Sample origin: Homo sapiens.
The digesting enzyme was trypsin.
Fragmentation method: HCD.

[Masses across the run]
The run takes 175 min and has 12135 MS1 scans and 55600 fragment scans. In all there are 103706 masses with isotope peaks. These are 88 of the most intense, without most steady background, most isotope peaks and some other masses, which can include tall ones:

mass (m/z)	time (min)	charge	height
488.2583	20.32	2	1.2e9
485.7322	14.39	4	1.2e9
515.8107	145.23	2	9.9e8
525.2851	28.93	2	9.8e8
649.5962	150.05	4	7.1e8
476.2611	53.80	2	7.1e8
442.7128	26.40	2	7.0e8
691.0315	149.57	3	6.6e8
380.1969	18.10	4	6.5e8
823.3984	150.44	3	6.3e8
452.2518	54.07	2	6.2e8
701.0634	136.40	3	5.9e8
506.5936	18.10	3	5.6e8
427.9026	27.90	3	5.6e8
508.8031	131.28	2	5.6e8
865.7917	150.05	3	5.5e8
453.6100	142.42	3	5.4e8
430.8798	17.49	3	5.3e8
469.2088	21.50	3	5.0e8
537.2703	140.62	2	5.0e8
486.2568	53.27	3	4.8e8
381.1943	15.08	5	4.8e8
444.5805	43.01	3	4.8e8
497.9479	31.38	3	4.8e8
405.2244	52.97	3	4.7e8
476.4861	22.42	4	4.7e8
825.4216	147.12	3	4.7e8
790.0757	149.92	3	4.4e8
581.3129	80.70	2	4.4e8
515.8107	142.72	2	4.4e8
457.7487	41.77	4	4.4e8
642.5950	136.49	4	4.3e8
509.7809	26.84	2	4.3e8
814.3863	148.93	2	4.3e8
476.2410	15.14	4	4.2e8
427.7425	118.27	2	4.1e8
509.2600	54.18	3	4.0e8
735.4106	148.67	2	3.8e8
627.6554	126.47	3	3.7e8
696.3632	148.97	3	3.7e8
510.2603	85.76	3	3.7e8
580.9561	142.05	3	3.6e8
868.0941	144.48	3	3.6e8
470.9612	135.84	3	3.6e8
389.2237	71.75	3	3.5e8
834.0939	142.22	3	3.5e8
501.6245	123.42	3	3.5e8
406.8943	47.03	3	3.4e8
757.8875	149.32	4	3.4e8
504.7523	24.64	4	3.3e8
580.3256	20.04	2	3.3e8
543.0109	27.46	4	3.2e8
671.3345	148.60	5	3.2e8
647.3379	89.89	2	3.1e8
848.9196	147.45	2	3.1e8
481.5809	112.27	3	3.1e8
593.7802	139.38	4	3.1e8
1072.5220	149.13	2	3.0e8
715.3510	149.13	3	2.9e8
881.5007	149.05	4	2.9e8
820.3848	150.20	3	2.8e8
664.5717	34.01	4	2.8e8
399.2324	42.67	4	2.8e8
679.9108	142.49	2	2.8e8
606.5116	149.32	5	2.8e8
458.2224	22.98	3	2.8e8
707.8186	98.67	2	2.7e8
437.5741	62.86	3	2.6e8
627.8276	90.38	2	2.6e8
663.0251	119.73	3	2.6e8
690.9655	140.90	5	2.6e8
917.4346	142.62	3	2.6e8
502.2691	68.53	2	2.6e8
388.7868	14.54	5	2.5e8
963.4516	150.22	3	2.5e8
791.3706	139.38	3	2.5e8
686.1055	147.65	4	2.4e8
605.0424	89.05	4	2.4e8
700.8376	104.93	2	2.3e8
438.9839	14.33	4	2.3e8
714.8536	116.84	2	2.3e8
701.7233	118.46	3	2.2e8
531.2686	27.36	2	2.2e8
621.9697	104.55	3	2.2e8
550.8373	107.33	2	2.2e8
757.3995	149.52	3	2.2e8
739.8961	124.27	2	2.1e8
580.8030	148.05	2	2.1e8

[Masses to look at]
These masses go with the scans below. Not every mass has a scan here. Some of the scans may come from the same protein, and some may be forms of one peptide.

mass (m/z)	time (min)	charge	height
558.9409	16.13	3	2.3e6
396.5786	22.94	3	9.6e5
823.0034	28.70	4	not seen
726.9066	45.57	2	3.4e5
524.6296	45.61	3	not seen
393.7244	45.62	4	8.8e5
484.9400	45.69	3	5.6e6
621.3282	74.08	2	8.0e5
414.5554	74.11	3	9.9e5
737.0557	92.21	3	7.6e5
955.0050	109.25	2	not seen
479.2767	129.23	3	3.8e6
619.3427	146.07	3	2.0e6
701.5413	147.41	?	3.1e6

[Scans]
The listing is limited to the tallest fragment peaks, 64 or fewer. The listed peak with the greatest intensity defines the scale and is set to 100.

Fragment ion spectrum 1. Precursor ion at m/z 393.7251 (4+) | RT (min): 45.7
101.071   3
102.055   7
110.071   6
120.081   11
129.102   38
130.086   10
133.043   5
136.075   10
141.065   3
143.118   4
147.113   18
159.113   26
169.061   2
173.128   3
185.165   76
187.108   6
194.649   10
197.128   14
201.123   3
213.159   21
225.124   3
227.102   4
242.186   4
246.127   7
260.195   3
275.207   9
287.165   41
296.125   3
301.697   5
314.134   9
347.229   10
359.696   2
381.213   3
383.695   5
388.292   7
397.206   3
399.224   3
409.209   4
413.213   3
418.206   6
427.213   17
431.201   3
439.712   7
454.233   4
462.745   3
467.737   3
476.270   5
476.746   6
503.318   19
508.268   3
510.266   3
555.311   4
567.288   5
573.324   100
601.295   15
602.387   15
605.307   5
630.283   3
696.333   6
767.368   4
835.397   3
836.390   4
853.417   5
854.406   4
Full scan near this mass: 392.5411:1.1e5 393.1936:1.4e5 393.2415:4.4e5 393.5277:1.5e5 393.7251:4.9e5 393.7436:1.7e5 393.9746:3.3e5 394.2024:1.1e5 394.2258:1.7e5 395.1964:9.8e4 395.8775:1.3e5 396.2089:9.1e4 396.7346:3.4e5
Candidate: QLERGEASVVDLKK, probability 0.90
Annotated peaks: 129.102: y1-H2O+; 503.318: y4+; 147.113: y1+; 427.213: b8-H2O++; 602.387: y5+; 194.649: y3++; 130.086: y1-NH3+; 275.207: y2+; 102.055: immonium E; 388.292: y3+; 476.746: b9-H2O++; 696.333: b6-NH3+; 567.288: b5-NH3+; 853.417: b8-H2O+; 383.695: b7-H2O++; 301.697: y5++; 854.406: b8-NH3+; 767.368: b7-NH3+; 510.266: b4-NH3+; 101.071: a1+; 225.124: b2-NH3+

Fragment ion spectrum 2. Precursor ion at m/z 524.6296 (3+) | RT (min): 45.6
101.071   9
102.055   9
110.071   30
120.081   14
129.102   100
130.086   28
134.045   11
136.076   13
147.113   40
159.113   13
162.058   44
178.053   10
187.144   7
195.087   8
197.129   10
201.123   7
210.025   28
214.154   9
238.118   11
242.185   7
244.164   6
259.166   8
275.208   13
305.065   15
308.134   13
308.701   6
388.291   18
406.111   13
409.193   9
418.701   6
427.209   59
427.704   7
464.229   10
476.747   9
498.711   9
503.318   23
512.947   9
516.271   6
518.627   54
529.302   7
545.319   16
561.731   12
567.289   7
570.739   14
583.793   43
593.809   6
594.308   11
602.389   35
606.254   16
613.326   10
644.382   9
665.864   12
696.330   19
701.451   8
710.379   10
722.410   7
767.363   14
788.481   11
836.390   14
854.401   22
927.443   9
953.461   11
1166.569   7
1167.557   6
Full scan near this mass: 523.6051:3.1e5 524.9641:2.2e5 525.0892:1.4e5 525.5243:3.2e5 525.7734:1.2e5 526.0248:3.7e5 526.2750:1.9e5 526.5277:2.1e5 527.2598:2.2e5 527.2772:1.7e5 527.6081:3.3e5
Same neutral mass as scan 1, in a different charge state and at about the same time. Shared peaks include that scan's y1+, y2+, y3+, y4+ and y5+.
Candidate: QLERGEASVVDLKK, probability 0.99
Annotated peaks: 129.102: y1-H2O+; 427.209: b8-H2O++; 518.627: p-H2O+++; 583.793: b11-H2O++; 147.113: y1+; 602.389: y5+; 130.086: y1-NH3+; 503.318: y4+; 854.401: b8-NH3+; 696.330: b6-NH3+; 388.291: y3+; 767.363: b7-NH3+; 275.208: y2+; 665.864: y12++; 788.481: y7+; 953.461: b9-NH3+; 101.071: a1+; 476.747: b9-H2O++; 214.154: a2+; 102.055: immonium E; 701.451: y6+; 242.185: internal-LK; 567.289: b5-NH3+; 427.704: b8-NH3++; 722.410: y13++; 1166.569: b11-H2O+; 1167.557: b11-NH3+

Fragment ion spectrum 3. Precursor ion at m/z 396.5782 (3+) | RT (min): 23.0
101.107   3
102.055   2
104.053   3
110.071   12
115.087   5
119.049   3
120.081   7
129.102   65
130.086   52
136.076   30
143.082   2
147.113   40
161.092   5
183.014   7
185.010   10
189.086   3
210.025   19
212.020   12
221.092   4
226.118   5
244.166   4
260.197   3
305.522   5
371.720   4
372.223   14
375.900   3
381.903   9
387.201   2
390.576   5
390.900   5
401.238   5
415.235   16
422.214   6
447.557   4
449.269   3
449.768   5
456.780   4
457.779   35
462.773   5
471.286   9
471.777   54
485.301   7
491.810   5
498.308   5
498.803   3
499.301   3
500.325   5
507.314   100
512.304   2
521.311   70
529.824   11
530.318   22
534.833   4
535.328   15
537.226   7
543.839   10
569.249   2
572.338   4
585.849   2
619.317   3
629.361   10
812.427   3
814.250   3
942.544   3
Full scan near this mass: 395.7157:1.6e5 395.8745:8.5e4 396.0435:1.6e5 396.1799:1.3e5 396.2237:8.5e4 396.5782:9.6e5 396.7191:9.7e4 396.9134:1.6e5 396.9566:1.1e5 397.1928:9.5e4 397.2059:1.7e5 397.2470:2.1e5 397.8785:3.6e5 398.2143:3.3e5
Candidate: TSQRLRSLVK, probability 0.99
Annotated peaks: 521.311: b9++; 129.102: y1-H2O+; 471.777: b8++; 130.086: y1-NH3+; 147.113: y1+; 415.235: b7++; 535.328: y9-NH3++; 543.839: y9++; 161.092: a2+; 491.810: y8-NH3++; 390.900: p-NH3+++; 462.773: b8-H2O++; 390.576: p-H2O+++; 500.325: y8++; 371.720: b6++; 534.833: y9-H2O++; 942.544: b8+; 189.086: b2+; 101.107: immonium K; 512.304: b9-H2O++

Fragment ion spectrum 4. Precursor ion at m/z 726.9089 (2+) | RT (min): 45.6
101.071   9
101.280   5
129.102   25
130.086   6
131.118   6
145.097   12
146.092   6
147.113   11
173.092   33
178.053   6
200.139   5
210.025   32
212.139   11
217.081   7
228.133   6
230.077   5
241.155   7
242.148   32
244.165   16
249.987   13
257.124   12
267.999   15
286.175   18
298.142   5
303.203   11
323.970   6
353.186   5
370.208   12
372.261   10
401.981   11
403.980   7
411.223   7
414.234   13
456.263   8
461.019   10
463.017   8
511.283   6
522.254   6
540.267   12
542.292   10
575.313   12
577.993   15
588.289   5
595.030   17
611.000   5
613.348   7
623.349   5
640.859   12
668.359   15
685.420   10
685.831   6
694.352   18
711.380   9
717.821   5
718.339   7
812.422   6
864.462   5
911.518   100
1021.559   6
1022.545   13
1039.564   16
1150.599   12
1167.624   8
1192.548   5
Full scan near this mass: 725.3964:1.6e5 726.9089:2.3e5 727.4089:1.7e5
Candidate: TALQQPEAIEKPK, probability 0.99
Annotated peaks: 911.518: y8+; 173.092: b2+; 242.148: internal-LQ; 129.102: y1-H2O+; 286.175: b3+; 244.165: y2+; 1039.564: y9+; 668.359: internal-PEAIEK; 1022.545: y9-NH3+; 414.234: b4+; 540.267: internal-PEAIE; 145.097: a2+; 1150.599: y10-NH3+; 640.859: y11++; 257.124: internal-QQ; 575.313: y10-H2O++; 370.208: internal-LQQ; 147.113: y1+; 542.292: b5+; 372.261: y3+; 685.420: y6+; 101.071: immonium Q; 456.263: y8++; 1167.624: y10+; 411.223: internal-PEAI; 1021.559: y9-H2O+; 130.086: y1-NH3+; 511.283: y9-H2O++; 298.142: internal-PEA

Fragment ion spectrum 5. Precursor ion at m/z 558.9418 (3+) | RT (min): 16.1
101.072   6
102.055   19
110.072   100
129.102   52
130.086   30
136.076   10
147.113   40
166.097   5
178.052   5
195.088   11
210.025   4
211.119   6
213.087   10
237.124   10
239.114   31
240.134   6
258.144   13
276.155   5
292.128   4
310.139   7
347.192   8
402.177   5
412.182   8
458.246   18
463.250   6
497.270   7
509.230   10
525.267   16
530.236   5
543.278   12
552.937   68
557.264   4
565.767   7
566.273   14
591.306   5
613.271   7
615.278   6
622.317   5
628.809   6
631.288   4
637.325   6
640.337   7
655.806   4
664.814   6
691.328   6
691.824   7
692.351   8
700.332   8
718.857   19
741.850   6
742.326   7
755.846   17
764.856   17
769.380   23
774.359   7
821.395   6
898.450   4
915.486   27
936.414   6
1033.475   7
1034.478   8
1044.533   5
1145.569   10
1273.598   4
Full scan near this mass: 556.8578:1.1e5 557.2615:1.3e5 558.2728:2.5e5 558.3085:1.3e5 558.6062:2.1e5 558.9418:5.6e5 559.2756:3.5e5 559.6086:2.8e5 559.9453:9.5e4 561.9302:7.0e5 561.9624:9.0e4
Candidate: HTYQTEPDRTVAEK, probability 0.99
Annotated peaks: 110.072: immonium H; 552.937: p-H2O+++; 129.102: y1-H2O+; 147.113: y1+; 239.114: b2+; 130.086: y1-NH3+; 915.486: y8+; 769.380: y13++; 718.857: y12++; 102.055: immonium E; 458.246: y8++; 755.846: b13-H2O++; 764.856: b13++; 258.144: y2-H2O+; 136.076: immonium Y; 213.087: internal-PD; 1145.569: y10+; 700.332: b12++; 347.192: y3+; 640.337: internal-PDRTVA; 613.271: b5-H2O+; 691.824: b12-NH3++; 101.072: immonium Q; 628.809: y11-NH3++; 615.278: b10++; 691.328: b12-H2O++; 637.325: y11++; 664.814: b11++; 211.119: a2+; 276.155: y2+; 530.236: b4+; 402.177: b3+; 1044.533: y9+; 655.806: b11-H2O++; 292.128: internal-YQ; 631.288: b5+

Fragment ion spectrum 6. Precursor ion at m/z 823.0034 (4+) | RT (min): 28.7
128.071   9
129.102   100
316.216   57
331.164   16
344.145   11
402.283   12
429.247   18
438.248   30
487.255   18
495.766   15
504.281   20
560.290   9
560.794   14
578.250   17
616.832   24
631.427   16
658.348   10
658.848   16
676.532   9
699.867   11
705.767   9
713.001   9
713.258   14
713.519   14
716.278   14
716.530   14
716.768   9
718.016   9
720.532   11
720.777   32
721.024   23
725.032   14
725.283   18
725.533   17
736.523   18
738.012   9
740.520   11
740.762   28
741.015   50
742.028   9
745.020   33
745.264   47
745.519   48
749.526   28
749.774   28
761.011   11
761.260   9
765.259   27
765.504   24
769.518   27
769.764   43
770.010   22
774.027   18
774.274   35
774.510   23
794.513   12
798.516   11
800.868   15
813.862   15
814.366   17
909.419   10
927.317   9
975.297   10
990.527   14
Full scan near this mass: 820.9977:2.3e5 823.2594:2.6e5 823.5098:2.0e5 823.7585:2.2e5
Candidate: no confident match

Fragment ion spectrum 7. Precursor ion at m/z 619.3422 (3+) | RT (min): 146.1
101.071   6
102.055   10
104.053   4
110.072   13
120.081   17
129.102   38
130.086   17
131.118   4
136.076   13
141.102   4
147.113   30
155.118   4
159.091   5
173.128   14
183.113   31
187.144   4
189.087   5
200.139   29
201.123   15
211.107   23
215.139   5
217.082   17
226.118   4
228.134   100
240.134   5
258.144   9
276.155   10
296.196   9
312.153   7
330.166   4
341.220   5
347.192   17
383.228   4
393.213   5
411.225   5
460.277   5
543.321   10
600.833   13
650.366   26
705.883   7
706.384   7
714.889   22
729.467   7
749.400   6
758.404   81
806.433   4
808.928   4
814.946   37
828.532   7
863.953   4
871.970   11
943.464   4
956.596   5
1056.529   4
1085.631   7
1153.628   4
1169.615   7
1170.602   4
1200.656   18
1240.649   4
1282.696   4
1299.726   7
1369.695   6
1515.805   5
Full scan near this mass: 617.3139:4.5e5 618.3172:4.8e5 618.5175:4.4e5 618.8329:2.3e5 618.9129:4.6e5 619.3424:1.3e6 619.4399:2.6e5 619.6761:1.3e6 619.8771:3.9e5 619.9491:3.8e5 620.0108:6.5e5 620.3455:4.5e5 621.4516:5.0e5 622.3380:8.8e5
Candidate: LNISEVDEQVRLLAEK, probability 0.99
Annotated peaks: 228.134: b2+; 758.404: y13++; 129.102: y1-H2O+; 814.946: y14++; 183.113: internal-IS-H2O; 147.113: y1+; 200.139: a2+; 650.366: y11++; 211.107: b2-NH3+; 714.889: y12++; 1200.656: y10+; 130.086: y1-NH3+; 217.082: internal-SE; 347.192: y3+; 201.123: internal-IS; 173.128: internal-IS-CO; 600.833: y10++; 871.970: y15++; 543.321: y9++; 276.155: y2+; 102.055: immonium E; 258.144: y2-H2O+; 1085.631: y9+; 729.467: y6+; 828.532: y7+; 1299.726: y11+; 706.384: y12-H2O++ iso1; 705.883: y12-H2O++; 749.400: y13-H2O++; 101.071: immonium Q; 341.220: b3+; 411.225: b4-NH3+; 189.087: internal-SE-CO; 460.277: y4+; 956.596: y8+; 1515.805: y13+; 1282.696: y11-NH3+; 806.433: y14-NH3++; 330.166: y3-NH3+

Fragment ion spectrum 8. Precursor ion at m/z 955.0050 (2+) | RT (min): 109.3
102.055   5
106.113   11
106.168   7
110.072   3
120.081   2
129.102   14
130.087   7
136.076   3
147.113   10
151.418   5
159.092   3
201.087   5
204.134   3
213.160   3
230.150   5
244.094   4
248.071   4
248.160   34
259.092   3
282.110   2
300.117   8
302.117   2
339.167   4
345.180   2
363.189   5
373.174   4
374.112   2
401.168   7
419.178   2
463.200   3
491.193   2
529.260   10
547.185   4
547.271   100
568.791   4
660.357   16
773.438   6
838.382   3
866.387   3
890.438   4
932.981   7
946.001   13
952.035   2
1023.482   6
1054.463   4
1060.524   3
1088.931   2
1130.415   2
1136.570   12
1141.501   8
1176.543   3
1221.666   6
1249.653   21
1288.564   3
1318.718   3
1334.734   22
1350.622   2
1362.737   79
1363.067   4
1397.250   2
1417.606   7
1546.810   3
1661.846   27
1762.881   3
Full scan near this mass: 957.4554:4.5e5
Candidate: TRTFNTSTGGLLLPSDTK, probability 0.90
Annotated peaks: 547.271: y5+; 1362.737: b13+; 248.160: y2+; 1661.846: b16+; 1334.734: a13+; 1249.653: b12+; 660.357: y6+; 129.102: y1-H2O+; 946.001: p-H2O++; 1136.570: b11+; 529.260: y5-H2O+; 147.113: y1+; 300.117: internal-PSD; 401.168: internal-PSDT; 130.087: y1-NH3+; 1221.666: a12+; 1023.482: b10+; 773.438: y7+; 363.189: y3+; 230.150: y2-H2O+; 568.791: b11++; 1762.881: b17+; 1546.810: b15+; 282.110: internal-PSD-H2O; 345.180: y3-H2O+; 120.081: immonium F

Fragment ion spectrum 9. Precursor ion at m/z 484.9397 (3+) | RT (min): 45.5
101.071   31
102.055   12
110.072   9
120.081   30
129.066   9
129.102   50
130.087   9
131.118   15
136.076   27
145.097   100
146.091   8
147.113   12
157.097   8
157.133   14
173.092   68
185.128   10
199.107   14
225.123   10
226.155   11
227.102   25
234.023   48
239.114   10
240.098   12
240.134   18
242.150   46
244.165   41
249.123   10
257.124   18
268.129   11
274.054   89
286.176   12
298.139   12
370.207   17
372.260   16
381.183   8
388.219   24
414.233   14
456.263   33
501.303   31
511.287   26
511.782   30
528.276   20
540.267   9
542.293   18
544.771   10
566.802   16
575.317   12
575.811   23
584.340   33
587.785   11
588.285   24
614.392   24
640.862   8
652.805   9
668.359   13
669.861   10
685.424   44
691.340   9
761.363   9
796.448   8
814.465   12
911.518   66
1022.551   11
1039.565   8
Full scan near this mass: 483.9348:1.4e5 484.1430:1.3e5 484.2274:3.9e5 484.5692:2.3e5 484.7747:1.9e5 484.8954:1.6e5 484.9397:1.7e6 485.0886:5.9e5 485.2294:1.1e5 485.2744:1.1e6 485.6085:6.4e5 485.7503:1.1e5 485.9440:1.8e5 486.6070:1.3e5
Same neutral mass as scan 4, in a different charge state and at about the same time. The peaks in common include scan 4's b5+, y1+, y2+, y3+, y6+, y8+, y8++ and y11++.
Candidate: TALQQPEAIEKPK, probability 0.99
Annotated peaks: 145.097: a2+; 173.092: b2+; 911.518: y8+; 129.102: y1-H2O+; 242.150: y4-H2O++; 685.424: y6+; 244.165: y2+; 456.263: y8++; 501.303: y4+; 101.071: immonium Q; 511.782: y9-NH3++; 511.287: y9-H2O++; 227.102: internal-PE; 614.392: y5+; 575.811: y10-NH3++; 542.293: b5+; 257.124: internal-QQ; 370.207: internal-LQQ; 372.260: y3+; 199.107: internal-PE-CO; 414.233: b4+; 157.133: internal-AL-CO; 668.359: internal-PEAIEK; 298.139: internal-PEA; 814.465: y7+; 147.113: y1+; 575.317: y10-H2O++; 102.055: immonium E; 286.176: b3+; 226.155: y2-H2O+; 1022.551: y9-NH3+; 185.128: internal-AL; 540.267: internal-PEAIE; 130.087: y1-NH3+; 640.862: y11++; 796.448: y7-H2O+

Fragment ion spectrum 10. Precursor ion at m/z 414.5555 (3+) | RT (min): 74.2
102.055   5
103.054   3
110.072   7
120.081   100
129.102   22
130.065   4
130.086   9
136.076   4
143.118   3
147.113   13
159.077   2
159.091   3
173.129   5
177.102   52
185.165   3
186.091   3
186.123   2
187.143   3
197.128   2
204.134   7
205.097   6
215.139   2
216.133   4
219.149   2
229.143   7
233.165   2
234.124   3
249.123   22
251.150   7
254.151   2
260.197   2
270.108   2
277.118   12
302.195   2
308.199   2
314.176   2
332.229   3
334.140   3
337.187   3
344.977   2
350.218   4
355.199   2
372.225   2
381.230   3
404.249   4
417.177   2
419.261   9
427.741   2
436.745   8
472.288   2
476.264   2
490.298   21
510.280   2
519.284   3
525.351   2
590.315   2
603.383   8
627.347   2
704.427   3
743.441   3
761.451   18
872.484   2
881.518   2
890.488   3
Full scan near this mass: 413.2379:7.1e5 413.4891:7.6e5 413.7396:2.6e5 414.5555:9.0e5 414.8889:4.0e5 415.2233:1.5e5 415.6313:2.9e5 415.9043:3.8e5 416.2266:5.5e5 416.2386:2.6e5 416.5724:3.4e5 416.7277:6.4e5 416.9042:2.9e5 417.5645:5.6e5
Candidate: GFFEGTIASKGK, probability 0.99
Annotated peaks: 120.081: immonium F; 177.102: a2+; 249.123: internal-FE-CO; 129.102: y1-H2O+; 490.298: y5+; 761.451: y8+; 147.113: y1+; 277.118: internal-FE; 130.086: y1-NH3+; 419.261: y4+; 603.383: y6+; 436.745: y9-H2O++; 204.134: y2+; 205.097: b2+; 102.055: immonium E; 216.133: internal-SK; 519.284: y10++; 187.143: internal-TI-CO; 381.230: y8++; 743.441: y8-H2O+; 334.140: internal-FEG; 890.488: y9+; 704.427: y7+; 332.229: y3+; 215.139: internal-TI; 159.077: internal-GT; 472.288: y5-H2O+; 186.123: y2-H2O+; 872.484: y9-H2O+; 302.195: y6++; 510.280: y10-H2O++; 372.225: y8-H2O++; 197.128: internal-TI-H2O

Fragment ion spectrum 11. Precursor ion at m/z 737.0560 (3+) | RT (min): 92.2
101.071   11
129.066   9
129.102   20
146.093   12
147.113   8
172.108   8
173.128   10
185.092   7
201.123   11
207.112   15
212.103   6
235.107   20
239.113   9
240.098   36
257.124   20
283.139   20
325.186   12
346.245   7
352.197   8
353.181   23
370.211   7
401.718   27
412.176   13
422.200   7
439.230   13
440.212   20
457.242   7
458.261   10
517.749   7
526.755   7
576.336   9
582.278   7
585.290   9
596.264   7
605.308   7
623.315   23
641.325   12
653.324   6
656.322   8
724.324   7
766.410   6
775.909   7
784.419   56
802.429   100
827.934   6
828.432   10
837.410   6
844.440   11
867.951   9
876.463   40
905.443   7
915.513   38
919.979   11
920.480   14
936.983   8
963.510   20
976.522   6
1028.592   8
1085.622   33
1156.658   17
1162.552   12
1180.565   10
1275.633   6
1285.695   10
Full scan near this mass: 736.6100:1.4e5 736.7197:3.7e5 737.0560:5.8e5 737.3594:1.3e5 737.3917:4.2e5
Candidate: QQLSPSPGQEAGILPETEKAK at M+1, probability 0.99
Annotated peaks: 802.429: y7+; 784.419: y15++; 876.463: y17++; 915.513: y8+; 240.098: b2-NH3+; 1085.622: y10+; 401.718: y7++; 353.181: b3-NH3+; 623.315: b6-H2O+; 283.139: internal-PGQ; 257.124: b2+; 440.212: b4-NH3+; 129.102: y1-H2O+; 1156.658: y11+; 920.480: y18++ iso1; 439.230: b4-H2O+; 1162.552: b12-H2O+; 641.325: b6+; 101.071: a1+; 919.979: y18++; 201.123: y2-NH3+; 1285.695: y12+; 1180.565: b12+; 828.432: y16++ iso1; 458.261: y8++; 576.336: y5+; 239.113: b2-H2O+; 129.066: internal-AG; 585.290: internal-PETEK; 867.951: y17-NH3++; 147.113: y1+; 656.322: internal-PETEKA; 1028.592: y9+; 352.197: b3-H2O+; 596.264: internal-PSPGQE; 185.092: internal-SP; 457.242: b4+; 775.909: y15-NH3++; 905.443: b9-H2O+; 346.245: y3+; 370.211: b3+; 976.522: y19++; 1275.633: b13-H2O+; 827.934: y16++

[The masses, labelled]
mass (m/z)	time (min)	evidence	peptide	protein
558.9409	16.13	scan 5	HTYQTEPDRTVAEK	AMPD3
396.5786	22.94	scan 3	TSQRLRSLVK	PDE1C
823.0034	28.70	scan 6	unknown	-
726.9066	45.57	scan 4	TALQQPEAIEKPK	PDE1C
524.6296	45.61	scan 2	QLERGEASVVDLKK	PDE1C
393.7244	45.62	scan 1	QLERGEASVVDLKK	PDE1C
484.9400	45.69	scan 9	TALQQPEAIEKPK	PDE1C
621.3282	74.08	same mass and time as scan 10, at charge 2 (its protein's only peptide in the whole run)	GFFEGTIASKGK	COPA (rests on one peptide)
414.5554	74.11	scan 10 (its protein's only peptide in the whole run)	GFFEGTIASKGK	COPA (rests on one peptide)
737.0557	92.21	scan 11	QQLSPSPGQEAGILPETEKAK at M+1	CPEB4
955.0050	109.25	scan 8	TRTFNTSTGGLLLPSDTK	XRCC6
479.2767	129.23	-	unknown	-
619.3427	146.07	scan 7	LNISEVDEQVRLLAEK	AMPD3
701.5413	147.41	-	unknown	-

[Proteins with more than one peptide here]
- Scans 1, 2, 3, 4 and 9: 3 peptides of Dual specificity calcium/calmodulin-dependent 3',5'-cyclic nucleotide phosphodiesterase 1C (PDE1C, Q14123). These scans cover residues 40-63 and 354-366 of its 709 residues.
- Scans 5 and 7: 2 peptides of AMP deaminase 3 (AMPD3, Q01432). These scans cover residues 8-23 and 335-348 of its 767 residues.